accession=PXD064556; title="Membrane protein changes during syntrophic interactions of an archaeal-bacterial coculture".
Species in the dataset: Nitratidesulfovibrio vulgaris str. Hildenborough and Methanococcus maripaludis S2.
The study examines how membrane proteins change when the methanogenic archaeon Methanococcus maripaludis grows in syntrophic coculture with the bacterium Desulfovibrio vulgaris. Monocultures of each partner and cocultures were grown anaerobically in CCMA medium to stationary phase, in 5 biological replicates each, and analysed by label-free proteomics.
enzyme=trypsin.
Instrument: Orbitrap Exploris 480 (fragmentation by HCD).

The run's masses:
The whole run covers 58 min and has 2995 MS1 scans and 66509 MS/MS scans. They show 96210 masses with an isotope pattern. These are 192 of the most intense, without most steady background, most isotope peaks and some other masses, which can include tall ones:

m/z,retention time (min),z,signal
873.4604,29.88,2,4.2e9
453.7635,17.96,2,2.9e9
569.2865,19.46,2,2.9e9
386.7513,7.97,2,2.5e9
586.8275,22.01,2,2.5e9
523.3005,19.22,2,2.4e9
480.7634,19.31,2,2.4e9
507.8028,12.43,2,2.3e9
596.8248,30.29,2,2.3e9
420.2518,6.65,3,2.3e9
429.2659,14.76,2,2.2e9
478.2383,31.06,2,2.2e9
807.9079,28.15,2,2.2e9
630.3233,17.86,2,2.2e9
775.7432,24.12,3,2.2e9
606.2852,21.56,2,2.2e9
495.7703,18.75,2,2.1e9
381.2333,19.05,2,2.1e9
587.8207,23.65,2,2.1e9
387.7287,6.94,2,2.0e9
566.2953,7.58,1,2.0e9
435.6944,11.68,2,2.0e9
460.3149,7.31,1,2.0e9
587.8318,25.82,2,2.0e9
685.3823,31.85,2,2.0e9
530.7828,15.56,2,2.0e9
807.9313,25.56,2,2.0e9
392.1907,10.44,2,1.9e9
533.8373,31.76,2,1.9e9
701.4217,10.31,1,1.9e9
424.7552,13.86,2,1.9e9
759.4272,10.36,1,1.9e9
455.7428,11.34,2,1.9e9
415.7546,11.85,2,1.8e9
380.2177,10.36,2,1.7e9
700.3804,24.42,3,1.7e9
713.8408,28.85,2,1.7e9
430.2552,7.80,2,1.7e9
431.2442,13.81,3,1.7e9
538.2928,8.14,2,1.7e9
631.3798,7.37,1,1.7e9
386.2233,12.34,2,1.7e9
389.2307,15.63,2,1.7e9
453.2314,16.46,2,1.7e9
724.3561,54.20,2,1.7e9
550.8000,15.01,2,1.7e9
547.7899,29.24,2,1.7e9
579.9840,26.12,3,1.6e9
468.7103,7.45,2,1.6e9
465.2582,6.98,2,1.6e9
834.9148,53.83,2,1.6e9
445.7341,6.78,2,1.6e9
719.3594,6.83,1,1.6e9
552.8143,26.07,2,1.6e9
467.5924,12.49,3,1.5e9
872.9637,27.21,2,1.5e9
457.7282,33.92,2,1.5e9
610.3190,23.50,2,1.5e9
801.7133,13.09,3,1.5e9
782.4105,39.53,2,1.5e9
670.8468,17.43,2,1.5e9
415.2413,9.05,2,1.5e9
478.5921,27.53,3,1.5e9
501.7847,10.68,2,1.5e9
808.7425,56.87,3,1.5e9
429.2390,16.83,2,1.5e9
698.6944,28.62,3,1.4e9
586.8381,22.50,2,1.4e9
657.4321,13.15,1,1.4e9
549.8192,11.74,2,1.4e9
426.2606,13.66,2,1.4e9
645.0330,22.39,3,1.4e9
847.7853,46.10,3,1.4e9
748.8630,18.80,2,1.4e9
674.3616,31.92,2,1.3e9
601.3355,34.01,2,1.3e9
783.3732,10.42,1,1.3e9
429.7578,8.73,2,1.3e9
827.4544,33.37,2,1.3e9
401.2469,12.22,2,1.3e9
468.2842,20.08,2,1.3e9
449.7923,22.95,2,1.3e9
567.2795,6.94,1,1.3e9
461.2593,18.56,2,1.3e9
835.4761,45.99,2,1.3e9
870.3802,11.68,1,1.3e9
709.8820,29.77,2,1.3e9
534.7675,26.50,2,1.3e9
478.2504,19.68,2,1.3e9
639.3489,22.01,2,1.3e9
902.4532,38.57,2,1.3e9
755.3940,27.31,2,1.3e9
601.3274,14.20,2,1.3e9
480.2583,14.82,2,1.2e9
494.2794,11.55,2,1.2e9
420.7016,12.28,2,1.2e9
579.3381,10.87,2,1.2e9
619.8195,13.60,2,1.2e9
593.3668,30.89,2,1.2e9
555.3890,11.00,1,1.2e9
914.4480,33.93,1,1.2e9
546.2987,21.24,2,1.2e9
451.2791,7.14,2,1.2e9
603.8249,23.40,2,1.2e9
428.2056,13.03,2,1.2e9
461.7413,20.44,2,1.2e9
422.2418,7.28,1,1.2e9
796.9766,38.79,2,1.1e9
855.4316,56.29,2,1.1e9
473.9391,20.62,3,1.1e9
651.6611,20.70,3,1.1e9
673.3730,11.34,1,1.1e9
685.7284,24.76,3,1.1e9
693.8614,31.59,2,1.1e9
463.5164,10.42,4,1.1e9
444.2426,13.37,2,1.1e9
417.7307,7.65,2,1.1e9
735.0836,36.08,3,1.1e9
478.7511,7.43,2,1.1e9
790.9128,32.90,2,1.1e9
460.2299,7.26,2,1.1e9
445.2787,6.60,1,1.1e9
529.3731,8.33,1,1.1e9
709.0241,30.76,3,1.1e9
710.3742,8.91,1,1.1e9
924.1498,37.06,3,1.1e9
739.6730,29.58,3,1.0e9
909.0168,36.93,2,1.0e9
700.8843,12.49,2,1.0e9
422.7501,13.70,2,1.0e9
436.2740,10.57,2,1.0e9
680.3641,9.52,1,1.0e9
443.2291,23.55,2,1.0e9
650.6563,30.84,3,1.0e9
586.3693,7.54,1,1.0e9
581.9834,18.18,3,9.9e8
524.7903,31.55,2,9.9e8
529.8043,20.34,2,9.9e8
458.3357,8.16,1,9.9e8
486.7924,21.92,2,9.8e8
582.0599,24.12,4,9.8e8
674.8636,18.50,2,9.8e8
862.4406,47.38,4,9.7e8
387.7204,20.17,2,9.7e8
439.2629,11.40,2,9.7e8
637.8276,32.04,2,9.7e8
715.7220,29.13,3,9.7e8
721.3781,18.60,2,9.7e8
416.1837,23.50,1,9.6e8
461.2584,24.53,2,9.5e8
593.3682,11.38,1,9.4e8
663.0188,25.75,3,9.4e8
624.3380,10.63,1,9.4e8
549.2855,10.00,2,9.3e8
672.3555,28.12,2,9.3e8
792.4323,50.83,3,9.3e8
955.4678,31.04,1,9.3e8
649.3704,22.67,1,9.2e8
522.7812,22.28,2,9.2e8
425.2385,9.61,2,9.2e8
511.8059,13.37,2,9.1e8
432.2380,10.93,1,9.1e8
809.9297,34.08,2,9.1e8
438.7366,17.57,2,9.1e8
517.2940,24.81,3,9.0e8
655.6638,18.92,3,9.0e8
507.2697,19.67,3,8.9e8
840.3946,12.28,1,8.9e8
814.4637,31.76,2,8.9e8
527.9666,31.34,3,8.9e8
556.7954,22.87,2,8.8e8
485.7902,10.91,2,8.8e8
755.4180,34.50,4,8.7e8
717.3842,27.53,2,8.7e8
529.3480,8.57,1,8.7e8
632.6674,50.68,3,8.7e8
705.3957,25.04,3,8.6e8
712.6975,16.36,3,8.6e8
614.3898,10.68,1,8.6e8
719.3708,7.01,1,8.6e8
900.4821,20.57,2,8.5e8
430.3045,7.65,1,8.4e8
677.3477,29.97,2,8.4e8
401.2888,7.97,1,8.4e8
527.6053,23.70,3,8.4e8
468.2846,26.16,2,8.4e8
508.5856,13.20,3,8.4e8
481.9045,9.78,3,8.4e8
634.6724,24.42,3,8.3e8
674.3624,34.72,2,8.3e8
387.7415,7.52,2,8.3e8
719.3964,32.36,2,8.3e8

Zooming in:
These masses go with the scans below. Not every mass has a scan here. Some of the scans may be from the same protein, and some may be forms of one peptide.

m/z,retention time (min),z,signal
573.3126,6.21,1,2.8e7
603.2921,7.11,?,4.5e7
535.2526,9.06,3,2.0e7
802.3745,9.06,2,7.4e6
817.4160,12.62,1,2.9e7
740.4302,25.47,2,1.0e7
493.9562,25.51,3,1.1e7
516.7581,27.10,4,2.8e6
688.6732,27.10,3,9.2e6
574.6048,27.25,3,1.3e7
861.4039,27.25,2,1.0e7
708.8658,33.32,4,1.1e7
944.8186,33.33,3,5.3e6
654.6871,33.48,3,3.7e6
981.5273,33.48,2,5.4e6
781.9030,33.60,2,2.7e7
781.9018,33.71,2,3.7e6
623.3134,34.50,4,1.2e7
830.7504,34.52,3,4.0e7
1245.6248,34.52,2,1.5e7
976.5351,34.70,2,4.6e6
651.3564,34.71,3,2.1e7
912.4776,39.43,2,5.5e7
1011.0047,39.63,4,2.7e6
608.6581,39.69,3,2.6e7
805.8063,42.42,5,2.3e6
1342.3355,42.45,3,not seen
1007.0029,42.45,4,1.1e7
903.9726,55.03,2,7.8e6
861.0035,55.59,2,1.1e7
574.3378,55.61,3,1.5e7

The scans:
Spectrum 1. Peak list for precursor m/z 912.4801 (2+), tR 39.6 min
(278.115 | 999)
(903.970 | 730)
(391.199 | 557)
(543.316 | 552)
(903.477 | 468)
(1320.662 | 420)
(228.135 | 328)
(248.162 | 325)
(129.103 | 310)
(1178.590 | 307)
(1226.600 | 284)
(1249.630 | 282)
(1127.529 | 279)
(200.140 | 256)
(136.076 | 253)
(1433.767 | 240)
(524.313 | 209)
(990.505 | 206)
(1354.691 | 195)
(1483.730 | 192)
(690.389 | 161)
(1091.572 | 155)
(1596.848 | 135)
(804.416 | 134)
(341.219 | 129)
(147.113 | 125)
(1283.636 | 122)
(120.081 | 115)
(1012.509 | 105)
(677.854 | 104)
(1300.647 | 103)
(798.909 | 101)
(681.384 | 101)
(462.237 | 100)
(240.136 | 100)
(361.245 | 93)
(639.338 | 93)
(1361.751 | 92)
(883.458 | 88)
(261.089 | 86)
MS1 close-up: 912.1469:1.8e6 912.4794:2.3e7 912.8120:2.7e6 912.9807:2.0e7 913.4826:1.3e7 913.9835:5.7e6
Fragment ions: y1 +K = 147.113, y2 +T = 248.162, y3 +I = 361.245, y4 +Y = 524.313, y5 +D = 639.338, y7 +ML = 883.458, y8 +E = 1012.509, y9 +D = 1127.529, y10 +V = 1226.600, y11 +K = 1354.691, y11²⁺ = 677.854, y12 +E = 1483.730, y13 +I = 1596.848, y13²⁺ = 798.909, b2 +QV = 228.135, b3 +I = 341.219, b11 = 1300.647, y1-H2O = 129.103, b8-H2O²⁺ = 462.237, b11-NH3 = 1283.636, a2 = 200.140, parent-H2O²⁺ = 903.477, parent-NH3²⁺ = 903.970, internal EM = 261.089, Imm-Y = 136.076
Hits:
1. QVIEKVDEMLDYITK, probability 99%
Source protein: 2,3-bisphosphoglycerate-independent phosphoglycerate mutase (apgM, Q6LXB3, Methanococcus maripaludis)
Probable second peptide in the scan: YNIIAASTWNFPAVEK [z=2] - b2 = 278.115, b3 = 391.199, y5 = 543.316, y8 = 990.505, y10 = 1178.590, y11 = 1249.630, y12 = 1320.662

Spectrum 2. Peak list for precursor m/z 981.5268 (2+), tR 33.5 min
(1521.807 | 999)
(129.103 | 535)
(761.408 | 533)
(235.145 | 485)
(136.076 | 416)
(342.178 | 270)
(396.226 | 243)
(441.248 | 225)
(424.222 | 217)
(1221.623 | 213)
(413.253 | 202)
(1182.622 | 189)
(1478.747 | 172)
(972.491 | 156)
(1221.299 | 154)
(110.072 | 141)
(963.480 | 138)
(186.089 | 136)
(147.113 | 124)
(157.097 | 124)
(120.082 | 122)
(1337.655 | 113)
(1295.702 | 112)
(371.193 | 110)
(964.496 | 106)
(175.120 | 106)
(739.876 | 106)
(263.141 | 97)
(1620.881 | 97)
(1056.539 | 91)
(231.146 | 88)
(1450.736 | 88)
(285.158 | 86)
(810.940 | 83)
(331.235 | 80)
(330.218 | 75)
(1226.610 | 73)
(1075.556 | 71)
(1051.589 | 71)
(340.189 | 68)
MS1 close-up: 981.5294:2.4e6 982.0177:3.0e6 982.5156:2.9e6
Fragment ions: y1 +K = 147.113, y9 = 1051.589, y10 +M = 1182.622, y11 +I = 1295.702, y13 +PE = 1521.807, y13²⁺ = 761.408, y14 +V = 1620.881, y14²⁺ = 810.940, b2 +GV = 157.097, b4 +GQ = 342.178, b5 +V = 441.248, b5-NH3 = 424.222, a2 = 129.103, a5 = 413.253, internal GQ = 186.089, internal VGQ = 285.158, internal PEI = 340.189, Imm-F = 120.082
Hits:
1. GVGQVPEIMQFTEKTGLK, probability 90%
Source protein: 2,3-bisphosphoglycerate-independent phosphoglycerate mutase (apgM, Q6LXB3, Methanococcus maripaludis)

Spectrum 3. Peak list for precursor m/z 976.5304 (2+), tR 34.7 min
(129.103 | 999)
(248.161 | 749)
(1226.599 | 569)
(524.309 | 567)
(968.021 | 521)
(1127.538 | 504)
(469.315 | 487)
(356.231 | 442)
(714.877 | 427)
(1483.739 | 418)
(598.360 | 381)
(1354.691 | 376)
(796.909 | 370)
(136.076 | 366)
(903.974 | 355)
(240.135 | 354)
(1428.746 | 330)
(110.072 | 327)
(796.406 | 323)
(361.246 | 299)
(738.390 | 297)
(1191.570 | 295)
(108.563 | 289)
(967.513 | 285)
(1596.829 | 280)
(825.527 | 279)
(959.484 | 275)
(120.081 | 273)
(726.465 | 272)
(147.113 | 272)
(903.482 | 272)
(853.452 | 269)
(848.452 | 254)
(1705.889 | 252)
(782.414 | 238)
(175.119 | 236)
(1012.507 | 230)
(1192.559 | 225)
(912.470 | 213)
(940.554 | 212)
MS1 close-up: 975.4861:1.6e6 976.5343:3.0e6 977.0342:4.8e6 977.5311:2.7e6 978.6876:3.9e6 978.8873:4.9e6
Compared with scan 1, the neutral mass is about 128.10 Da heavier. Shared peaks include that scan's y3, y4, y8, y9, y10, y11, y12 and y13. Moved by the same mass: scan 1's b2 to 356.231 (b3 here), b3 to 469.315 (b4 here), b11 to 1428.746 (b12 here).
Fragment ions: y1 +K = 147.113, y2 +T = 248.161, y3 +I = 361.246, y4 +Y = 524.309, y8 = 1012.507, y9 +D = 1127.538, y10 +V = 1226.599, y11 +K = 1354.691, y12 +E = 1483.739, y13 +I = 1596.829, y14²⁺ +V = 848.452, y15²⁺ +Q = 912.470, b3 +KQV = 356.231, b4 +I = 469.315, b5 +E = 598.360, b6 +K = 726.465, b7 +V = 825.527, b8 +D = 940.554, b12 = 1428.746, b12²⁺ = 714.877, b13²⁺ +Y = 796.406, b15²⁺ +IT = 903.482, y1-H2O = 129.103, y15-NH3²⁺ = 903.974, b2-NH3 = 240.135, parent-H2O²⁺ = 967.513, parent-NH3²⁺ = 968.021, Imm-Y = 136.076, b13²⁺ 13C = 796.909
Hits:
1. KQVIEKVDEMLDYITK, probability 99%
Source protein: 2,3-bisphosphoglycerate-independent phosphoglycerate mutase (apgM, Q6LXB3, Methanococcus maripaludis)

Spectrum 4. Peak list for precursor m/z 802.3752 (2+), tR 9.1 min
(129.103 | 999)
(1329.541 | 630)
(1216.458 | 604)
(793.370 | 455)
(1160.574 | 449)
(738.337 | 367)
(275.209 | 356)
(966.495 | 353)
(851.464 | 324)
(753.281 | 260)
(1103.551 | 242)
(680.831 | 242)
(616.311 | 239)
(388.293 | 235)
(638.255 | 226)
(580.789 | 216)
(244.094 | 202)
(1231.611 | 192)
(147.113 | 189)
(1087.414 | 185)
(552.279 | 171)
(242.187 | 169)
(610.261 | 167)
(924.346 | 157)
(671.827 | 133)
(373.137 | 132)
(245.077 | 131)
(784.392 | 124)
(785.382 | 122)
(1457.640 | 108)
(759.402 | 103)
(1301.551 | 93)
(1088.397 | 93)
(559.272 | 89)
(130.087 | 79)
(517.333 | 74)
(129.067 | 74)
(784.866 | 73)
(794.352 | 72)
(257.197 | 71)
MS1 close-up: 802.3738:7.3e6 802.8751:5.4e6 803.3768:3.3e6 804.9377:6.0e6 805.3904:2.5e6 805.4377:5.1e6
Fragment ions: y1 +K = 147.113, y2 +K = 275.209, y3 +L = 388.293, y4 +E = 517.333, y7 +GNY = 851.464, y8 +D = 966.495, y9 +H = 1103.551, y9²⁺ = 552.279, y10 +G = 1160.574, y10²⁺ = 580.789, y11 +A = 1231.611, y11²⁺ = 616.311, y12²⁺ +E = 680.831, y13²⁺ +D = 738.337, b2 +GA = 129.067, b3 +D = 244.094, b4 +E = 373.137, b7 +AGH = 638.255, b8 +D = 753.281, b10 +GN = 924.346, b11 +Y = 1087.414, b12 +E = 1216.458, b13 +L = 1329.541, b14 +K = 1457.640, y1-H2O = 129.103, y1-NH3 = 130.087, y2-H2O = 257.197, y12-H2O²⁺ = 671.827, a7 = 610.261, a13 = 1301.551, parent-H2O²⁺ = 793.370, internal LK = 242.187, internal DE = 245.077
Hits:
1. GADEAGHDGNYELKK, probability 99%
Source protein: 2,3-bisphosphoglycerate-independent phosphoglycerate mutase (apgM, Q6LXB3, Methanococcus maripaludis)

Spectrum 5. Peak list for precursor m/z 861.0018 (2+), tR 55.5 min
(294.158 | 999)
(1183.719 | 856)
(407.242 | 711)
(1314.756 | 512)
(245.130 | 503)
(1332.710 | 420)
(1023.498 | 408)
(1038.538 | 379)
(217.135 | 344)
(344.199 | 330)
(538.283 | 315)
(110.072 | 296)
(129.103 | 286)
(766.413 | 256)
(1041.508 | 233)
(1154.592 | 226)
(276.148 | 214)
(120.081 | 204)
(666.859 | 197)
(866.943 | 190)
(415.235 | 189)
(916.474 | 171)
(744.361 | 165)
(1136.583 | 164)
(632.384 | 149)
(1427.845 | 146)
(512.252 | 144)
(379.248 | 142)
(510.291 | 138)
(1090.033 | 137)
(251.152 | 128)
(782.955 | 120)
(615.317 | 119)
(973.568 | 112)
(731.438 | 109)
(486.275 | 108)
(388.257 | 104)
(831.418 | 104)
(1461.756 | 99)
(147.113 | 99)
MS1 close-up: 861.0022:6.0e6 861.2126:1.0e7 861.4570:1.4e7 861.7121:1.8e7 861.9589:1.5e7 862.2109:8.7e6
Fragment ions: y1 +K = 147.113, y4 +GLA = 388.257, y6 +LM = 632.384, y11 = 1183.719, y12 +M = 1314.756, y13 +I = 1427.845, y14²⁺ +H = 782.955, b3 +GVH = 294.158, b4 +I = 407.242, b5 +M = 538.283, b3-H2O = 276.148, a2 = 129.103, a4 = 379.248, a5 = 510.291, internal HI = 251.152, Imm-H = 110.072
Hits:
1. GVHIMPILLDLMGLAK, probability 99%
Source protein: 2,3-bisphosphoglycerate-independent phosphoglycerate mutase (apgM, Q6LXB3, Methanococcus maripaludis)
Probable second peptide in the scan: APILDGAQMGSLLVPFVAAEEPFDEIKEVVEK [z=4] - y6 = 731.438, b8 = 766.413, y8 = 973.568, b11 = 1041.508, b12 = 1154.592, y11 = 1332.710, y12 = 1461.756

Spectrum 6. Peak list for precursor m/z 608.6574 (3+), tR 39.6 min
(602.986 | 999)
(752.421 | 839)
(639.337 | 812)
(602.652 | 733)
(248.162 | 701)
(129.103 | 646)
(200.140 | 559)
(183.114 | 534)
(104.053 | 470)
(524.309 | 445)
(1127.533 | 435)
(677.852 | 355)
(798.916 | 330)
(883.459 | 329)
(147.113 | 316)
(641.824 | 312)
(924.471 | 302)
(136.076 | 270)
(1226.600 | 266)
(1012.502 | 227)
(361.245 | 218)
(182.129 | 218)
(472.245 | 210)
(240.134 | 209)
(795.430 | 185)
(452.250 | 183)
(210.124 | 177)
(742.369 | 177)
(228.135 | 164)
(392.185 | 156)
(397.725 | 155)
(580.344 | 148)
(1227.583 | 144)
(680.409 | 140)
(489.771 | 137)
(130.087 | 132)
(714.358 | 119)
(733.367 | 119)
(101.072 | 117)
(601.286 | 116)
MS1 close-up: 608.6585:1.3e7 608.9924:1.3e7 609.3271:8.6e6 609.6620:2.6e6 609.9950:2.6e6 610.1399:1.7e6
Same neutral mass as scan 1, at another charge and at about the same time. Shared peaks include scan 1's y4, y5, y7, y8, y9, y10, y11²⁺ and y13²⁺.
Fragment ions: y1 +K = 147.113, y2 +T = 248.162, y3 +I = 361.245, y4 +Y = 524.309, y5 +D = 639.337, y6 +L = 752.421, y7 +M = 883.459, y8 +E = 1012.502, y9 +D = 1127.533, y10 +V = 1226.600, y11²⁺ +K = 677.852, y12²⁺ +E = 742.369, y13²⁺ +I = 798.916, b2 +QV = 228.135, y1-H2O = 129.103, y1-NH3 = 130.087, y12-H2O²⁺ = 733.367, b2-H2O = 210.124, b4-H2O = 452.250, b5-H2O = 580.344, b7-NH3 = 795.430, b7-H2O²⁺ = 397.725, b8-NH3 = 924.471, b11-H2O²⁺ = 641.824, a1 = 101.072, a2 = 200.140, parent-H2O³⁺ = 602.652, internal LDY = 392.185, internal EKVD = 472.245, Imm-M = 104.053, Imm-Y = 136.076, parent-H2O³⁺ 13C = 602.986
Hits:
1. QVIEKVDEMLDYITK, probability 99%
Source protein: 2,3-bisphosphoglycerate-independent phosphoglycerate mutase (apgM, Q6LXB3, Methanococcus maripaludis)

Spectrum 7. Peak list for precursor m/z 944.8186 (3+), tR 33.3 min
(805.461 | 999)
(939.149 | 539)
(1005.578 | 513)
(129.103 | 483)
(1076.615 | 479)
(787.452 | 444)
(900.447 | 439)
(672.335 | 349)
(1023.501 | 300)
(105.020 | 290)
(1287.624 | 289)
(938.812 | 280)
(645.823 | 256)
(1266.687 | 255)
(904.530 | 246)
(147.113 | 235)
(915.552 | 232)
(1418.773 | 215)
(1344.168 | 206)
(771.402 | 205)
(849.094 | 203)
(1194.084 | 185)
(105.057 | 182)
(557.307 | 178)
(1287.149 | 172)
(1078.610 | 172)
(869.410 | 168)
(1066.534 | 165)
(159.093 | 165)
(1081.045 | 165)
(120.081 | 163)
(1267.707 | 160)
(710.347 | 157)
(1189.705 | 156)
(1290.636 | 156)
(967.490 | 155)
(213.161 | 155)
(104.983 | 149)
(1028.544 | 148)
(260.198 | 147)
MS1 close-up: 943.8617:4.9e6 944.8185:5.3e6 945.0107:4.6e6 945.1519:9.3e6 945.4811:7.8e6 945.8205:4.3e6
Fragment ions: y1 +K = 147.113, y2 +I = 260.198, y7 = 787.452, y8 +K = 915.552, y9 +Y = 1078.610, y11 +ST = 1266.687, b5 = 557.307, b6 +D = 672.335, b7 +V = 771.402, b8 +E = 900.447, b9 +K = 1028.544, b11 +FD = 1290.636, b11²⁺ = 645.823, b12²⁺ +E = 710.347, b17²⁺ = 1023.501, b21²⁺ = 1194.084, y1-H2O = 129.103, b15-NH3²⁺ = 869.410, parent-H2O³⁺ = 938.812, parent-NH3³⁺ = 939.149, Imm-F = 120.081, Imm-W = 159.093
Hits:
1. SVRVDDVEKFDEFSTYKGGLNWIK, probability 99%
Source protein: 2,3-bisphosphoglycerate-independent phosphoglycerate mutase (apgM, Q6LXB3, Methanococcus maripaludis)
Probable second peptide in the scan: VLEEGGDLATVPSIAYVR [z=2] - b2 = 213.161, y7 = 805.461, y8 = 904.530, y9 = 1005.578, y10 = 1076.615, y11 = 1189.705, y14 = 1418.773

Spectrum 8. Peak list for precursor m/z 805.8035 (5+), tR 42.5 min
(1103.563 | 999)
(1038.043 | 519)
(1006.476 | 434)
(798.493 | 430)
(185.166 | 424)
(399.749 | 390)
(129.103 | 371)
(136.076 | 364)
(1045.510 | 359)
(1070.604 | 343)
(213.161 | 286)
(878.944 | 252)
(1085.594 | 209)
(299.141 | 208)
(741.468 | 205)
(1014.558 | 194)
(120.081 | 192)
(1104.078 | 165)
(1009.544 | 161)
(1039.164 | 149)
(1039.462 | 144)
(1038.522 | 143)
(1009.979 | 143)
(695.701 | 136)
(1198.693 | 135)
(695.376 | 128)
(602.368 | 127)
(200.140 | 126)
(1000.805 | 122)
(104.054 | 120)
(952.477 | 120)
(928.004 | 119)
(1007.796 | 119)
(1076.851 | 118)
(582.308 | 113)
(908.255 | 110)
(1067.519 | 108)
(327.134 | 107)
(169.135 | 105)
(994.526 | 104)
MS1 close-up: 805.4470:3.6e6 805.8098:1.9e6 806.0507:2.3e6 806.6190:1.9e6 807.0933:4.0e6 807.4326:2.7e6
Fragment ions: y5 = 602.368, y7 +PV = 798.493, y7²⁺ = 399.749, y1-H2O = 129.103, y18-NH3²⁺ = 1009.979, a2 = 200.140, Imm-M = 104.054, Imm-F = 120.081, Imm-Y = 136.076
Hits:
1. NISKDEVYFVLSGDHSTPIEEMDHSADPLPVVLWGK, probability 60%
2. another sequence or form, probability 40%
Source protein: 2,3-bisphosphoglycerate-independent phosphoglycerate mutase (apgM, Q6LXB3, Methanococcus maripaludis), if the peptide is right

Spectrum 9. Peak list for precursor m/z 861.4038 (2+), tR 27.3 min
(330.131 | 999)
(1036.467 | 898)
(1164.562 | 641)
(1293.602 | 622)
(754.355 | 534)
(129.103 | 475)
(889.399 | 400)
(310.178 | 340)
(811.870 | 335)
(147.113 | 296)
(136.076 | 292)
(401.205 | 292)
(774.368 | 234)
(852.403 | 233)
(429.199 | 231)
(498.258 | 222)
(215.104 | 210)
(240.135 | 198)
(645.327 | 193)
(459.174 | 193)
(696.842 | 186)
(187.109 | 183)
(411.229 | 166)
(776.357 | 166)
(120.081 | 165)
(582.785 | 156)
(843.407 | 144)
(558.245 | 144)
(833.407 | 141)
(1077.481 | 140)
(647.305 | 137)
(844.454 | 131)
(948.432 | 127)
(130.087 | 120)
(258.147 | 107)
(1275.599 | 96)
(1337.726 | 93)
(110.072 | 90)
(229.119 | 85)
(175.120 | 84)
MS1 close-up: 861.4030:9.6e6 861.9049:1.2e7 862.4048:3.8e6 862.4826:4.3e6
Fragment ions: y1 +K = 147.113, y2 +Y = 310.178, y3 +T = 411.229, y4 +S = 498.258, y5 +F = 645.327, y6 +E = 774.368, y7 +D = 889.399, y8 +F = 1036.467, y9 +K = 1164.562, y9²⁺ = 582.785, y10 +E = 1293.602, y10²⁺ = 647.305, y11²⁺ +V = 696.842, y12²⁺ +D = 754.355, y13²⁺ +D = 811.870, b2 +VD = 215.104, b3 +D = 330.131, b4 +V = 429.199, b5 +E = 558.245, b7 +KF = 833.407, b8 +D = 948.432, b9 +E = 1077.481, y1-H2O = 129.103, y1-NH3 = 130.087, y10-H2O = 1275.599, a2 = 187.109, a4 = 401.205, parent-H2O²⁺ = 852.403, internal VE = 229.119, internal EK-H2O = 240.135, internal EK = 258.147, internal DDVE = 459.174, Imm-F = 120.081, Imm-Y = 136.076
Hits:
1. VDDVEKFDEFSTYK, probability 99%
Source protein: 2,3-bisphosphoglycerate-independent phosphoglycerate mutase (apgM, Q6LXB3, Methanococcus maripaludis)

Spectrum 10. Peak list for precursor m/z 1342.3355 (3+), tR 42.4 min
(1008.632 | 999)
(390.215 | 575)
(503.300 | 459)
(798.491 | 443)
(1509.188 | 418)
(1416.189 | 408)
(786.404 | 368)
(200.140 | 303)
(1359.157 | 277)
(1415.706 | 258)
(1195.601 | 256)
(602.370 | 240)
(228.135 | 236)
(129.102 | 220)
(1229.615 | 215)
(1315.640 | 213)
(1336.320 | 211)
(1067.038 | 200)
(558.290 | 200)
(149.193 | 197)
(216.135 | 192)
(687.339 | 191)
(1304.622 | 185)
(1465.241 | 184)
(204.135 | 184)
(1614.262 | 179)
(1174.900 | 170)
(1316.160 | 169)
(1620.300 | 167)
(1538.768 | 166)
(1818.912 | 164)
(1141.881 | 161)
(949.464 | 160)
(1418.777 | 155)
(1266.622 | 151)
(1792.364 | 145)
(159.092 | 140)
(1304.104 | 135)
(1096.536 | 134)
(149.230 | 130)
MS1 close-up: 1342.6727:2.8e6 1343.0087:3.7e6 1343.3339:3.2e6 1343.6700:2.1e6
Fragment ions: y2 +GK = 204.135, y3 +W = 390.215, y4 +L = 503.300, y5 +V = 602.370, y7 +PV = 798.491, y9 +PL = 1008.632, y13 = 1418.777, y19²⁺ = 1067.038, y22²⁺ +HST = 1229.615, y24²⁺ +GD = 1315.640, y25²⁺ +S = 1359.157, y26²⁺ +L = 1415.706, y27²⁺ +V = 1465.241, y28²⁺ +F = 1538.768, y29²⁺ +Y = 1620.300, y34³⁺ = 1266.622, b2 +NI = 228.135, b5 +SKD = 558.290, b6 +E = 687.339, b7 +V = 786.404, b8 +Y = 949.464, b9 +F = 1096.536, b10 +V = 1195.601, b23²⁺ = 1304.104, b27²⁺ = 1509.188, b29²⁺ +PL = 1614.262, y1-H2O = 129.102, a2 = 200.140, parent-H2O³⁺ = 1336.320, internal SK = 216.135, Imm-W = 159.092
Hits:
1. NISKDEVYFVLSGDHSTPIEEMDHSADPLPVVLWGK, probability 99%
Source protein: 2,3-bisphosphoglycerate-independent phosphoglycerate mutase (apgM, Q6LXB3, Methanococcus maripaludis)

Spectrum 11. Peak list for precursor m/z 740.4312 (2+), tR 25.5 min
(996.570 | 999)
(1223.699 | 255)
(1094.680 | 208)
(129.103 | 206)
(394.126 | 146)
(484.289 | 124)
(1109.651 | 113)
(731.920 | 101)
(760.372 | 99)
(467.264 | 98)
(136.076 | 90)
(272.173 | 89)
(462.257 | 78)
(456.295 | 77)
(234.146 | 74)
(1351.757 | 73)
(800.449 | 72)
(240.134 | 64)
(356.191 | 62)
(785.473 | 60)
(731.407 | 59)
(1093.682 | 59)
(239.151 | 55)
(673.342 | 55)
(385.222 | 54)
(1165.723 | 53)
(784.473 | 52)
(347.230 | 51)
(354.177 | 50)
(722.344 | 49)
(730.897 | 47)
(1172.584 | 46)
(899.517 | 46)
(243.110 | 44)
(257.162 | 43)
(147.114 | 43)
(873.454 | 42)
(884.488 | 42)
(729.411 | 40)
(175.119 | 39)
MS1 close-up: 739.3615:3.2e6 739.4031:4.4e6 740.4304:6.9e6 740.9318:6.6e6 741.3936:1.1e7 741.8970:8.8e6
Fragment ions: y1 +R = 175.119, y2 +P = 272.173, y6 = 729.411, y7 +A = 800.449, y8 +V = 899.517, y9 +P = 996.570, y10 +L = 1109.651, y11 +N = 1223.699, y12 +Q = 1351.757, b2 +KQ = 257.162, b4 +NL = 484.289, b2-H2O = 239.151, b2-NH3 = 240.134, b3-NH3 = 354.177, b4-NH3 = 467.264, a4 = 456.295, parent-NH3²⁺ = 731.920, internal QN = 243.110
Hits:
1. KQNLPVANMIVPR, probability 99%
Source protein: 2,3-bisphosphoglycerate-independent phosphoglycerate mutase (apgM, Q6LXB3, Methanococcus maripaludis)

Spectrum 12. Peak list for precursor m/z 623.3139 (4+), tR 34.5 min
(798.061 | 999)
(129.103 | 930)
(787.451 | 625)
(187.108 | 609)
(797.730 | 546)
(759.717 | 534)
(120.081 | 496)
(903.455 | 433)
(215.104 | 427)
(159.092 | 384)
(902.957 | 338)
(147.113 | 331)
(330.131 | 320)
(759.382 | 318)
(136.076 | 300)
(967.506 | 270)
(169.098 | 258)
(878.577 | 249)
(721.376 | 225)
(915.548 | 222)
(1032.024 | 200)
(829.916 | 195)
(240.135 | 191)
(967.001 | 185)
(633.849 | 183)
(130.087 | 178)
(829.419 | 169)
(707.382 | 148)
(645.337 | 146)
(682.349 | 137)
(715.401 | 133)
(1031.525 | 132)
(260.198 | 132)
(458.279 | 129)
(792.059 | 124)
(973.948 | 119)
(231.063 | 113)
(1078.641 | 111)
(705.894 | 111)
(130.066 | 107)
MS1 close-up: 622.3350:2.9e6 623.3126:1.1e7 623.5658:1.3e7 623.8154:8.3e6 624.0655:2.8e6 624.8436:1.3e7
Compared with scan 7, the neutral mass is about 342.21 Da lighter. The peaks in common include scan 7's y1, y2, y7 and y8. Moved by the same mass: scan 7's b5 to 215.104 (b2 here), b6 to 330.131 (b3 here).
Fragment ions: y1 +K = 147.113, y2 +I = 260.198, y7 = 787.451, y8 +K = 915.548, y8²⁺ = 458.279, y11²⁺ +STY = 633.849, y12²⁺ +F = 707.382, y14²⁺ +DE = 829.419, y15²⁺ +F = 902.957, y16²⁺ +K = 967.001, y17²⁺ +E = 1031.525, y19³⁺ +DV = 759.382, y20³⁺ +D = 797.730, b2 +VD = 215.104, b3 +D = 330.131, y1-H2O = 129.103, y1-NH3 = 130.087, a2 = 187.108, internal DD = 231.063, Imm-F = 120.081, Imm-Y = 136.076, Imm-W = 159.092, y19³⁺ 13C = 759.717, y20³⁺ 13C = 798.061, y14²⁺ 13C = 829.916, y15²⁺ 13C = 903.455, y16²⁺ 13C = 967.506, y17²⁺ 13C = 1032.024
Hits:
1. VDDVEKFDEFSTYKGGLNWIK, probability 99%
Source protein: 2,3-bisphosphoglycerate-independent phosphoglycerate mutase (apgM, Q6LXB3, Methanococcus maripaludis)

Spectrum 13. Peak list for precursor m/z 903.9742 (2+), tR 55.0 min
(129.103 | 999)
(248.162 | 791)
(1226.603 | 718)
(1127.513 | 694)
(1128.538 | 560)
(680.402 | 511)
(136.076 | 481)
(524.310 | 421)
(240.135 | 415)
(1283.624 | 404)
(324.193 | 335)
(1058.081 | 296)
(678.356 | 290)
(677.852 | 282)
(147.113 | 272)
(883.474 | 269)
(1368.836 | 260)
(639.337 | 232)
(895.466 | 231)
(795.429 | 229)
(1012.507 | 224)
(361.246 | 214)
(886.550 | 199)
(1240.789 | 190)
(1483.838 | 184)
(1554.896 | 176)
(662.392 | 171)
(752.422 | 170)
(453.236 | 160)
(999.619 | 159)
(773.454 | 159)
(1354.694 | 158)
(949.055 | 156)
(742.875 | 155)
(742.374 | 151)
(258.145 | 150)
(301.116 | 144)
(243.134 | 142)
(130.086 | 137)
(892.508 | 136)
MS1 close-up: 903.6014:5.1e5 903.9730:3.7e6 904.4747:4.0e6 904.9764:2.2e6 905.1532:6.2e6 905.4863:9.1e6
Compared with scan 1, this peptide measures about 17.01 Da lighter. Shared peaks include scan 1's y2, y3, y4, y5, y8, y10, y11 and y11²⁺. Shifted by that mass: that scan's b11 to 1283.624.
Fragment ions: y1 +K = 147.113, y2 +T = 248.162, y3 +I = 361.246, y4 +Y = 524.310, y5 +D = 639.337, y6 +L = 752.422, y8 +EM = 1012.507, y10 +VD = 1226.603, y11 +K = 1354.694, y11²⁺ = 677.852, y12²⁺ +E = 742.374, b3 +[Gln->pyro-Glu]-QVI = 324.193, b4 +E = 453.236, b6 +KV = 680.402, b7 +D = 795.429, b11 = 1283.624, y1-H2O = 129.103, y1-NH3 = 130.086, b6-H2O = 662.392, internal EK-H2O = 240.135, internal IE = 243.134, internal EK = 258.145, Imm-Y = 136.076, y11²⁺ 13C = 678.356, y12²⁺ 13C = 742.875
Hits:
1. [Gln->pyro-Glu]-QVIEKVDEMLDYITK, probability 99%
Source protein: 2,3-bisphosphoglycerate-independent phosphoglycerate mutase (apgM, Q6LXB3, Methanococcus maripaludis)

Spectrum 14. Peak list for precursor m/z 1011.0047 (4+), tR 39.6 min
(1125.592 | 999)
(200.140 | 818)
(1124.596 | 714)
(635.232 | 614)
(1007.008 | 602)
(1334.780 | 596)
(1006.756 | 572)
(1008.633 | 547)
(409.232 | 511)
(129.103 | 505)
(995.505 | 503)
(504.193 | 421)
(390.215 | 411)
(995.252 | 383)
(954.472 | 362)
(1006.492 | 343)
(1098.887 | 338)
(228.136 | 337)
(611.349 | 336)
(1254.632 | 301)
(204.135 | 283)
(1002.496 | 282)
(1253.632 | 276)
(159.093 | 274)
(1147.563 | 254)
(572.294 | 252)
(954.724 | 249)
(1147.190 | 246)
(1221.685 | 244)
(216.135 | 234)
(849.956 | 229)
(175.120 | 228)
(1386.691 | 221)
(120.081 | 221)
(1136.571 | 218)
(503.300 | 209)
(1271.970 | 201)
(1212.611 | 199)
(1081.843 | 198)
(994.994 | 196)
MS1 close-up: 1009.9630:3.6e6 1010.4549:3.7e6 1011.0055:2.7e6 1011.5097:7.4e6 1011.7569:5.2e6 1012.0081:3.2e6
Relative to scan 10, this peptide measures about 16.01 Da heavier. Shared peaks include scan 10's b2, y2, y3, y4 and y9. Shifted by that mass, divided by the ion's charge: scan 10's y34³⁺ to 1271.970.
Fragment ions: y2 +GK = 204.135, y3 +W = 390.215, y4 +L = 503.300, y9 = 1008.633, y34³⁺ = 1271.970, b2 +NI = 228.136, b18²⁺ = 995.505, b29³⁺ = 1081.843, b31³⁺ +PV = 1147.190, y1-H2O = 129.103, a2 = 200.140, parent-H2O⁴⁺ = 1006.492, parent-NH3⁴⁺ = 1006.756, Imm-F = 120.081, Imm-W = 159.093, parent-NH3⁴⁺ 13C = 1007.008
Hits:
1. NISKDEVYFVLSGDHSTPIEEM[Oxidation]DHSADPLPVVLWGK, probability 60%
2. another sequence or form, probability 40%
Source protein: 2,3-bisphosphoglycerate-independent phosphoglycerate mutase (apgM, Q6LXB3, Methanococcus maripaludis), if the peptide is right

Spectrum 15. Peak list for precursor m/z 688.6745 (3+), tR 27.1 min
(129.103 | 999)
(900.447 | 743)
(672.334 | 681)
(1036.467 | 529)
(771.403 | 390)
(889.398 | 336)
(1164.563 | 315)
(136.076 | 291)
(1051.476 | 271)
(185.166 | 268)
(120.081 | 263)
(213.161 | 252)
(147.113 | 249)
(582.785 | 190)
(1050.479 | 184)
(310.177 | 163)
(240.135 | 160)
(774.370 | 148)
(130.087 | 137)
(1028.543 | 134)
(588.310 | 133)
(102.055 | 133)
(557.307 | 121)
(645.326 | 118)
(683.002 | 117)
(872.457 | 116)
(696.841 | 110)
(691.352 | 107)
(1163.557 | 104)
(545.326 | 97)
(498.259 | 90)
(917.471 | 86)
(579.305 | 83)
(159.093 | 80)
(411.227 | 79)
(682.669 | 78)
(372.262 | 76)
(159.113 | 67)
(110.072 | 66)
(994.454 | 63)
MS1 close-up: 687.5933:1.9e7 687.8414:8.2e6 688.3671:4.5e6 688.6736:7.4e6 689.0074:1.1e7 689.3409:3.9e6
Relative to scan 9, this peptide measures about 342.21 Da heavier. The peaks in common include that scan's y4, y5, y6, y7, y8, y9, y9²⁺ and y11²⁺. Shifted by that mass: that scan's b2 to 557.307 (b5 here), b3 to 672.334 (b6 here), b4 to 771.403 (b7 here), b5 to 900.447 (b8 here).
Fragment ions: y1 +K = 147.113, y2 +Y = 310.177, y3 +T = 411.227, y4 +S = 498.259, y5 +F = 645.326, y6 +E = 774.370, y7 +D = 889.398, y8 +F = 1036.467, y9 +K = 1164.563, y9²⁺ = 582.785, y11²⁺ +VE = 696.841, b5 = 557.307, b6 +D = 672.334, b7 +V = 771.403, b8 +E = 900.447, b9 +K = 1028.543, b10²⁺ +F = 588.310, y1-H2O = 129.103, y1-NH3 = 130.087, b10-H2O²⁺ = 579.305, a2 = 159.113, a8 = 872.457, parent-H2O³⁺ = 682.669, parent-NH3³⁺ = 683.002, Imm-E = 102.055, Imm-F = 120.081, Imm-Y = 136.076
Hits:
1. SVRVDDVEKFDEFSTYK, probability 99%
Source protein: 2,3-bisphosphoglycerate-independent phosphoglycerate mutase (apgM, Q6LXB3, Methanococcus maripaludis)

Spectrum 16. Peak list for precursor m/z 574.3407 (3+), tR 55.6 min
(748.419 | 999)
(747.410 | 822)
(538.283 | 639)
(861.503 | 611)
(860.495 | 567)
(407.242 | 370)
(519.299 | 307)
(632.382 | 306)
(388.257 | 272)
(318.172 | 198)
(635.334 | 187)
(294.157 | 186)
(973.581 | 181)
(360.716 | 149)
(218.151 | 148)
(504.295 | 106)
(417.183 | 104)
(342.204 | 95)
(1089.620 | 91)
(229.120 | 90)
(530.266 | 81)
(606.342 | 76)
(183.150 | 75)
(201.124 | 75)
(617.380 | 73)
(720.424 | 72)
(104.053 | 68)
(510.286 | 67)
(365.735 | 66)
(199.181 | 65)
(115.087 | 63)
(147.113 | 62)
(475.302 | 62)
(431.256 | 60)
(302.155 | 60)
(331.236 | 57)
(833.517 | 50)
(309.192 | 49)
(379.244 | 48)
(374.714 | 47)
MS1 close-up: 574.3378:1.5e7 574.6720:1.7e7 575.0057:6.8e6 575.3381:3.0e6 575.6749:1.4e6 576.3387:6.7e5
Same neutral mass as scan 5, at another charge and at about the same time. Shared peaks include scan 5's b3, b4, b5, y1, y4 and y6.
Fragment ions: y1 +K = 147.113, y2 +A = 218.151, y3 +L = 331.236, y4 +G = 388.257, y5 +M = 519.299, y6 +L = 632.382, y7 +D = 747.410, y8 +L = 860.495, y9 +L = 973.581, b3 +GVH = 294.157, b4 +I = 407.242, b5 +M = 538.283, b6 +P = 635.334, b6²⁺ = 318.172, b7 +I = 748.419, b7²⁺ = 374.714, b8 +L = 861.503, b8²⁺ = 431.256, b10 +LD = 1089.620, y2-NH3 = 201.124, a4 = 379.244, a5 = 510.286, a7 = 720.424, internal LD = 229.120, internal LMG = 302.155, internal LLD = 342.204, internal DLMG = 417.183, Imm-M = 104.053
Hits:
1. GVHIMPILLDLMGLAK, probability 90%
Source protein: 2,3-bisphosphoglycerate-independent phosphoglycerate mutase (apgM, Q6LXB3, Methanococcus maripaludis)

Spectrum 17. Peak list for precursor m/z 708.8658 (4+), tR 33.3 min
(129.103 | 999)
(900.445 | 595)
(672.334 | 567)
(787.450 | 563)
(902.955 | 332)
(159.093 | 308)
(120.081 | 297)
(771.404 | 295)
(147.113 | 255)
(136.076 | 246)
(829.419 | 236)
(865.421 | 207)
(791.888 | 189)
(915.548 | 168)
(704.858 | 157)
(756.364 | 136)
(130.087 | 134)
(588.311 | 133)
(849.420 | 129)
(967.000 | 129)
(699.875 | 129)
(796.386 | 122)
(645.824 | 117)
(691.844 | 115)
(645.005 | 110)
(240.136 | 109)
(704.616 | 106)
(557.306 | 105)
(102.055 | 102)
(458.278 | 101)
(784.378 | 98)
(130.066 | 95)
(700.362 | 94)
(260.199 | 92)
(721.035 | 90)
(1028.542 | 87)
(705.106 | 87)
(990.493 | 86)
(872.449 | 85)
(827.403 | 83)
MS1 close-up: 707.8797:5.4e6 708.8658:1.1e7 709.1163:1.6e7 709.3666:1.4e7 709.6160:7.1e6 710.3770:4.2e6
The same neutral mass as scan 7, in a different charge state and at about the same time. Shared peaks include that scan's b7, b8, b9, b11²⁺, y1, y2, y7 and y8.
Fragment ions: y1 +K = 147.113, y2 +I = 260.199, y7 = 787.450, y8 +K = 915.548, y8²⁺ = 458.278, y14²⁺ = 829.419, y15²⁺ +F = 902.955, y16²⁺ +K = 967.000, y16³⁺ = 645.005, y18³⁺ +VE = 721.035, b5 = 557.306, b6 +D = 672.334, b7 +V = 771.404, b8 +E = 900.445, b9 +K = 1028.542, b10²⁺ +F = 588.311, b11²⁺ +D = 645.824, b14²⁺ +EFS = 827.403, b21³⁺ = 796.386, y1-H2O = 129.103, y1-NH3 = 130.087, a8 = 872.449, parent-NH3⁴⁺ = 704.616, Imm-E = 102.055, Imm-F = 120.081, Imm-Y = 136.076, Imm-W = 159.093
Hits:
1. SVRVDDVEKFDEFSTYKGGLNWIK, probability 99%
Source protein: 2,3-bisphosphoglycerate-independent phosphoglycerate mutase (apgM, Q6LXB3, Methanococcus maripaludis)

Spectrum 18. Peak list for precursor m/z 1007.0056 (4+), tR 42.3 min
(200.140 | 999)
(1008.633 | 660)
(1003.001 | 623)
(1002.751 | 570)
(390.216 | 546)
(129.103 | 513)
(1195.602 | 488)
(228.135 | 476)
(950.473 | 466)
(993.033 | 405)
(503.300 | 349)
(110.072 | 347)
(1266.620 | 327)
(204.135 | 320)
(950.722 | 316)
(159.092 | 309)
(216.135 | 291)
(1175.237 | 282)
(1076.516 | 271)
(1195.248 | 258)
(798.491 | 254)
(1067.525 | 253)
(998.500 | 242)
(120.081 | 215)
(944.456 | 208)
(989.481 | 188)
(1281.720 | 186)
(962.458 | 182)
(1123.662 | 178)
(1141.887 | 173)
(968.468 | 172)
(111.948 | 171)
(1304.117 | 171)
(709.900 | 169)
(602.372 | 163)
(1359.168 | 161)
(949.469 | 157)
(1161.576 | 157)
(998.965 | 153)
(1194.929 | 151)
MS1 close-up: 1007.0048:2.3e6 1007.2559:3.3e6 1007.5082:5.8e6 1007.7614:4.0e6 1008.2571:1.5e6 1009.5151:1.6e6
The same neutral mass as scan 10, in a different charge state and at about the same time. The peaks in common include that scan's y2, y3, y4, y5, y7, y9, y25²⁺ and y34³⁺.
Fragment ions: y2 +GK = 204.135, y3 +W = 390.216, y4 +L = 503.300, y5 +V = 602.372, y7 +PV = 798.491, y9 +PL = 1008.633, y10 +D = 1123.662, y12 +SA = 1281.720, y13²⁺ +H = 709.900, y25²⁺ = 1359.168, y32³⁺ = 1194.929, y34³⁺ +SK = 1266.620, b2 +NI = 228.135, b8 = 949.469, b10 +FV = 1195.602, b23²⁺ = 1304.117, b25³⁺ +HS = 944.456, b29³⁺ = 1076.516, b31³⁺ +PV = 1141.887, y1-H2O = 129.103, a2 = 200.140, parent-NH3⁴⁺ = 1002.751, internal SK = 216.135, Imm-H = 110.072, Imm-F = 120.081, Imm-W = 159.092, parent-NH3⁴⁺ 13C = 1003.001
Hits:
1. NISKDEVYFVLSGDHSTPIEEMDHSADPLPVVLWGK, probability 90%
Source protein: 2,3-bisphosphoglycerate-independent phosphoglycerate mutase (apgM, Q6LXB3, Methanococcus maripaludis)

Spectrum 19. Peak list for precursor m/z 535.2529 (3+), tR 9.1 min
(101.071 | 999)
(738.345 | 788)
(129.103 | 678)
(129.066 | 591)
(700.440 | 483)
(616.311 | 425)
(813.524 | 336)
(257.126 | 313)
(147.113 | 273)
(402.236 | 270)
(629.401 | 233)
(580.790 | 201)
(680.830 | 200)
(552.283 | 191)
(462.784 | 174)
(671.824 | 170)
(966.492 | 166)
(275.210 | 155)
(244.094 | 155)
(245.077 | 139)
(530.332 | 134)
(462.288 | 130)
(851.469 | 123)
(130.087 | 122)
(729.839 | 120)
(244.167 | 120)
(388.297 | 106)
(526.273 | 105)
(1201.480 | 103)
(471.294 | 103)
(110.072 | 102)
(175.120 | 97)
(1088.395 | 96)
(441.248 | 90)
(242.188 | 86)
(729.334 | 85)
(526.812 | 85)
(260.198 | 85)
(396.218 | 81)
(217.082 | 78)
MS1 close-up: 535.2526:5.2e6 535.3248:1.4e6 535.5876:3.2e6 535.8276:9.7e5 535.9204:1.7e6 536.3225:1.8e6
The same neutral mass as scan 4, in a different charge state and at about the same time. Recurring here: scan 4's y3, y7, y8, y9²⁺, y10²⁺, y11²⁺, y12²⁺ and y13²⁺.
Fragment ions: y1 +K = 147.113, y2 +K = 275.210, y3 +L = 388.297, y7 = 851.469, y8 +D = 966.492, y9²⁺ +H = 552.283, y10²⁺ +G = 580.790, y11²⁺ +A = 616.311, y12²⁺ +E = 680.830, y13²⁺ +D = 738.345, b2 +GA = 129.066, b3 +D = 244.094, y1-H2O = 129.103, y1-NH3 = 130.087, y12-H2O²⁺ = 671.824, y13-H2O²⁺ = 729.334, y13-NH3²⁺ = 729.839, a2 = 101.071, internal DE-CO = 217.082, internal LK = 242.188, internal DE = 245.077, Imm-H = 110.072
Hits:
1. GADEAGHDGNYELKK, probability 99%
Source protein: 2,3-bisphosphoglycerate-independent phosphoglycerate mutase (apgM, Q6LXB3, Methanococcus maripaludis)

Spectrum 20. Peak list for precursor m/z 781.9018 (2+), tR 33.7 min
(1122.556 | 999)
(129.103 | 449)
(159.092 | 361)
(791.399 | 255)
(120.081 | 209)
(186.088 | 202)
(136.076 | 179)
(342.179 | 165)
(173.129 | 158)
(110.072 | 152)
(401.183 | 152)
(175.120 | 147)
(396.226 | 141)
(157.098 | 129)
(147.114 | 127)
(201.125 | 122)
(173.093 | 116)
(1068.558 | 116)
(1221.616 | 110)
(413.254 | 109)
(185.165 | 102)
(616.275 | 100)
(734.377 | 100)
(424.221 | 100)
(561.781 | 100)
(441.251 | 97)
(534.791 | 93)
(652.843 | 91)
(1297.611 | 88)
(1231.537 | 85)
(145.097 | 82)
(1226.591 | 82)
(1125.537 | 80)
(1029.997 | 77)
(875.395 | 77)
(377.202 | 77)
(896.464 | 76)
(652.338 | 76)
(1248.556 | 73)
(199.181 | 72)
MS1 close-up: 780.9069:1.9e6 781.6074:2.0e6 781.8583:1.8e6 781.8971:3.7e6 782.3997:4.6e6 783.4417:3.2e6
Compared with scan 2, this peptide measures about 399.25 Da lighter. Recurring here: that scan's b2, b4, b5 and y1. Shifted by that mass, divided by the ion's charge: that scan's y9 to 652.338 (y5 here), y11 to 896.464 (y7 here), y13 to 1122.556 (y9 here), y13²⁺ to 561.781 (y9²⁺ here), y14 to 1221.616 (y10 here).
Fragment ions: y1 +K = 147.114, y3 +TE = 377.202, y5 +QF = 652.338, y7 +IM = 896.464, y9 +PE = 1122.556, y9²⁺ = 561.781, y10 +V = 1221.616, b2 +GV = 157.098, b4 +GQ = 342.179, b5 +V = 441.251, b5-NH3 = 424.221, a2 = 129.103, a5 = 413.254, internal GQ = 186.088, Imm-F = 120.081
Hits:
1. GVGQVPEIMQFTEK, probability 99%
Source protein: 2,3-bisphosphoglycerate-independent phosphoglycerate mutase (apgM, Q6LXB3, Methanococcus maripaludis)

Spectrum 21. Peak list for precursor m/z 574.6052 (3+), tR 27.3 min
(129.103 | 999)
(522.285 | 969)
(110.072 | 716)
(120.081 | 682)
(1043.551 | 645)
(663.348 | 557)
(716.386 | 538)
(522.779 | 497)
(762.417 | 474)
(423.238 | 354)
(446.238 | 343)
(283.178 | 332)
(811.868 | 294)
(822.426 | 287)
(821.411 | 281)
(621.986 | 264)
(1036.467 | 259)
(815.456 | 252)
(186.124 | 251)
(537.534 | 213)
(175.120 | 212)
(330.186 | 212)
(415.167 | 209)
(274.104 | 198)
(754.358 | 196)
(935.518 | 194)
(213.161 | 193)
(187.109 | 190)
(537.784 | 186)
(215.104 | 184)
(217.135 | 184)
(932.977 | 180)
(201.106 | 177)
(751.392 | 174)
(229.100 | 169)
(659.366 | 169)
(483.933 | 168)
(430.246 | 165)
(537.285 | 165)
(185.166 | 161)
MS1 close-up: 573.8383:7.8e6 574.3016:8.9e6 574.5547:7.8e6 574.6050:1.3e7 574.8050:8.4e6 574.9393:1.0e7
The same neutral mass as scan 9, at another charge and at about the same time. Recurring here: that scan's b2, y8, y12²⁺ and y13²⁺.
Fragment ions: y8 = 1036.467, y12²⁺ = 754.358, y13²⁺ +D = 811.868, b2 +VD = 215.104, y1-H2O = 129.103, a2 = 187.109, Imm-F = 120.081
Hits:
1. VDDVEKFDEFSTYK, probability 60%
2. another sequence or form, probability 40%
Source protein: 2,3-bisphosphoglycerate-independent phosphoglycerate mutase (apgM, Q6LXB3, Methanococcus maripaludis), if the peptide is right
Probable second peptide in the scan: FPGKPMADIHGVPMVGHVTFR [z=4] - y1 = 175.120, y3 = 423.238, b4 = 430.246, y5 = 659.366, y6 = 716.386, y7 = 815.456, y9 = 1043.551

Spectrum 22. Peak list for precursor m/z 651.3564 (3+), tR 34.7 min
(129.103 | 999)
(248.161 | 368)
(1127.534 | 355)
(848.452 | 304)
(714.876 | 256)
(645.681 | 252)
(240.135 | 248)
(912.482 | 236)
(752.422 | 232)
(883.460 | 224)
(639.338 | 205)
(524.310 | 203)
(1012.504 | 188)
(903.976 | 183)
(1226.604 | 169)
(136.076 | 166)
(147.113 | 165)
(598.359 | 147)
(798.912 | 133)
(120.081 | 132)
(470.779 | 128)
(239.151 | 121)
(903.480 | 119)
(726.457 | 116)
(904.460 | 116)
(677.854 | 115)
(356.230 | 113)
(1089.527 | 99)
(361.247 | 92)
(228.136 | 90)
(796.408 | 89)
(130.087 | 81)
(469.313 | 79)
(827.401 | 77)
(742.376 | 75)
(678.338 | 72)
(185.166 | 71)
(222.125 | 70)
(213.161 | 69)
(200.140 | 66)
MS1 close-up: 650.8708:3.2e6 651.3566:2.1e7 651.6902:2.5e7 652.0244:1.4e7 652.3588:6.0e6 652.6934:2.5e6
Same neutral mass as scan 3, at another charge and at about the same time. Shared peaks include scan 3's y2, y3, y4, y8, y9, y10, y14²⁺ and y15²⁺.
Fragment ions: y1 +K = 147.113, y2 +T = 248.161, y3 +I = 361.247, y4 +Y = 524.310, y5 +D = 639.338, y6 +L = 752.422, y7 +M = 883.460, y8 +E = 1012.504, y9 +D = 1127.534, y10 +V = 1226.604, y11²⁺ +K = 677.854, y12²⁺ +E = 742.376, y13²⁺ +I = 798.912, y14²⁺ +V = 848.452, y15²⁺ +Q = 912.482, b3 +KQV = 356.230, b4 +I = 469.313, b5 +E = 598.359, b6 +K = 726.457, b8²⁺ +VD = 470.779, b12²⁺ = 714.876, b13²⁺ +Y = 796.408, b15²⁺ +IT = 903.480, y1-H2O = 129.103, y1-NH3 = 130.087, b2-H2O = 239.151, b2-NH3 = 240.135, parent-NH3³⁺ = 645.681, internal VI-CO = 185.166, internal QV-CO = 200.140, internal VI = 213.161, internal QV = 228.136, Imm-Y = 136.076, b15²⁺ 13C = 903.976
Hits:
1. KQVIEKVDEMLDYITK, probability 99%
Source protein: 2,3-bisphosphoglycerate-independent phosphoglycerate mutase (apgM, Q6LXB3, Methanococcus maripaludis)

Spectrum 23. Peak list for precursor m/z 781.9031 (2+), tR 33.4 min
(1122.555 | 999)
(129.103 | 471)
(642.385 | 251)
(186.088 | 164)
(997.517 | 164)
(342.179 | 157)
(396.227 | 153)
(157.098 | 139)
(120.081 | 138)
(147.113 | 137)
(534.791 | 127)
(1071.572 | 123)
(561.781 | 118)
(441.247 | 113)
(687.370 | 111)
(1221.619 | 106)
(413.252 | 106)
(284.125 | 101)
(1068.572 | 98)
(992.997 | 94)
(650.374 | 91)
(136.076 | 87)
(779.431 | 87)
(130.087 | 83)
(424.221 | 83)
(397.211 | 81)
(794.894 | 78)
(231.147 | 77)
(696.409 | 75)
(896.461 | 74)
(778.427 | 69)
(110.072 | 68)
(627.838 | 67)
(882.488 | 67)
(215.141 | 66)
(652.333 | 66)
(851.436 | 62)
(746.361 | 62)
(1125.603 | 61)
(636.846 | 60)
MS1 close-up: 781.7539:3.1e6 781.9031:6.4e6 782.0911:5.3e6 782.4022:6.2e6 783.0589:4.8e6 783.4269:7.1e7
The same precursor as scan 20 and at about the same time. Shared peaks include that scan's b4, b5, y1, y5, y7, y9, y9²⁺ and y10.
Fragment ions: y1 +K = 147.113, y5 = 652.333, y7 +IM = 896.461, y9 +PE = 1122.555, y9²⁺ = 561.781, y10 +V = 1221.619, b2 +GV = 157.098, b4 +GQ = 342.179, b5 +V = 441.247, y1-NH3 = 130.087, b5-NH3 = 424.221, a2 = 129.103, a5 = 413.252, internal GQ = 186.088, internal PEIMQF = 746.361, Imm-F = 120.081
Hits:
1. GVGQVPEIMQFTEK, probability 90%
Source protein: 2,3-bisphosphoglycerate-independent phosphoglycerate mutase (apgM, Q6LXB3, Methanococcus maripaludis)
Probable second peptide in the scan: ELTRPVWDKFSNDIPADLVK [z=3] - y6 = 642.385, b6 = 696.409, b7 = 882.488, b8 = 997.517, y10 = 1071.572, b9 = 1125.603

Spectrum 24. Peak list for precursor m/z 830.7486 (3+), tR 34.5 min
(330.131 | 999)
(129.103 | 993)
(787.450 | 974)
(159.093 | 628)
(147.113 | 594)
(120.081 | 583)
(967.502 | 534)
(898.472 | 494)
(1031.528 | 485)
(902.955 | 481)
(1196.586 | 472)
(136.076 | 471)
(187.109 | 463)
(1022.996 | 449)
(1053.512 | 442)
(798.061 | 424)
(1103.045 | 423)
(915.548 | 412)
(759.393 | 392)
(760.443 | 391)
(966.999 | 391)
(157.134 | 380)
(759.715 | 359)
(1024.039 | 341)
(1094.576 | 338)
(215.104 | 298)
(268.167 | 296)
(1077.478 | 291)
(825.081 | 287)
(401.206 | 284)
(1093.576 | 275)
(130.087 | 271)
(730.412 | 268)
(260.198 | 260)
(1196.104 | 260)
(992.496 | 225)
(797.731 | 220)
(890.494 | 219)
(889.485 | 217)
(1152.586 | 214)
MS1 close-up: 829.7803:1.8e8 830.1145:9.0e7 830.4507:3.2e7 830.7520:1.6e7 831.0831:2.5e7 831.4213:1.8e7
Same neutral mass as scan 12, in a different charge state and at about the same time. The peaks in common include that scan's y1, y2, y7, y8, y15²⁺, y16²⁺, y17²⁺ and y20³⁺.
Fragment ions: y1 +K = 147.113, y2 +I = 260.198, y7 = 787.450, y8 +K = 915.548, y15²⁺ = 902.955, y16²⁺ +K = 966.999, y17²⁺ +E = 1031.528, y20³⁺ +DDV = 797.731, b2 +VD = 215.104, b3 +D = 330.131, b9 = 1077.478, y1-H2O = 129.103, y1-NH3 = 130.087, a2 = 187.109, parent-NH3³⁺ = 825.081, Imm-F = 120.081, Imm-Y = 136.076, Imm-W = 159.093, y20³⁺ 13C = 798.061, y16²⁺ 13C = 967.502
Hits:
1. VDDVEKFDEFSTYKGGLNWIK, probability 99%
Source protein: 2,3-bisphosphoglycerate-independent phosphoglycerate mutase (apgM, Q6LXB3, Methanococcus maripaludis)

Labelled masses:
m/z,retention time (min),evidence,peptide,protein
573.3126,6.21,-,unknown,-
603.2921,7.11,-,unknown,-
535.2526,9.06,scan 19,GADEAGHDGNYELKK,apgM
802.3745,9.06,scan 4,GADEAGHDGNYELKK,apgM
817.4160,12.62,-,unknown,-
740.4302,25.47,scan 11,KQNLPVANMIVPR,apgM
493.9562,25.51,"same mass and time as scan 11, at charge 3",KQNLPVANMIVPR,apgM
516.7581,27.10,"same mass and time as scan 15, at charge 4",SVRVDDVEKFDEFSTYK,apgM
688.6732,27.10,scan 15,SVRVDDVEKFDEFSTYK,apgM
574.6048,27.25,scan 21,VDDVEKFDEFSTYK (uncertain),"apgM, if the peptide is right"
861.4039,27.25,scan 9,VDDVEKFDEFSTYK,apgM
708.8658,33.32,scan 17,SVRVDDVEKFDEFSTYKGGLNWIK,apgM
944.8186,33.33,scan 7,SVRVDDVEKFDEFSTYKGGLNWIK,apgM
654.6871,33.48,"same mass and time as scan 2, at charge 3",GVGQVPEIMQFTEKTGLK,apgM
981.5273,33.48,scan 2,GVGQVPEIMQFTEKTGLK,apgM
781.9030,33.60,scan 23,GVGQVPEIMQFTEK,apgM
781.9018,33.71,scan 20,GVGQVPEIMQFTEK,apgM
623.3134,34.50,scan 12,VDDVEKFDEFSTYKGGLNWIK,apgM
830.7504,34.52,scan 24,VDDVEKFDEFSTYKGGLNWIK,apgM
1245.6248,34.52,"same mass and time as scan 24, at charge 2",VDDVEKFDEFSTYKGGLNWIK,apgM
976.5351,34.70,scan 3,KQVIEKVDEMLDYITK,apgM
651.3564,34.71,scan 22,KQVIEKVDEMLDYITK,apgM
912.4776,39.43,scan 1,QVIEKVDEMLDYITK,apgM
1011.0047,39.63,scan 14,NISKDEVYFVLSGDHSTPIEEM[Oxidation]DHSADPLPVVLWGK (uncertain),"apgM, if the peptide is right"
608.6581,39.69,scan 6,QVIEKVDEMLDYITK,apgM
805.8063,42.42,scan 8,NISKDEVYFVLSGDHSTPIEEMDHSADPLPVVLWGK (uncertain),"apgM, if the peptide is right"
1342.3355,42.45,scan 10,NISKDEVYFVLSGDHSTPIEEMDHSADPLPVVLWGK,apgM
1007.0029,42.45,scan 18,NISKDEVYFVLSGDHSTPIEEMDHSADPLPVVLWGK,apgM
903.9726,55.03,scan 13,[Gln->pyro-Glu]-QVIEKVDEMLDYITK,apgM
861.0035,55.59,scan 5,GVHIMPILLDLMGLAK,apgM
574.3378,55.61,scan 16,GVHIMPILLDLMGLAK,apgM

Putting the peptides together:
- Scans 1, 2, 3, 4, 5, 6, 7, 9, 10, 11, 12, 13, 15, 16, 17, 18, 19, 20, 22, 23 and 24: 12 peptides of 2,3-bisphosphoglycerate-independent phosphoglycerate mutase (apgM, Q6LXB3, Methanococcus maripaludis). These scans cover residues 209-239 and 297-402 of its 406 residues. Scans 8, 14 and 21 may belong here too.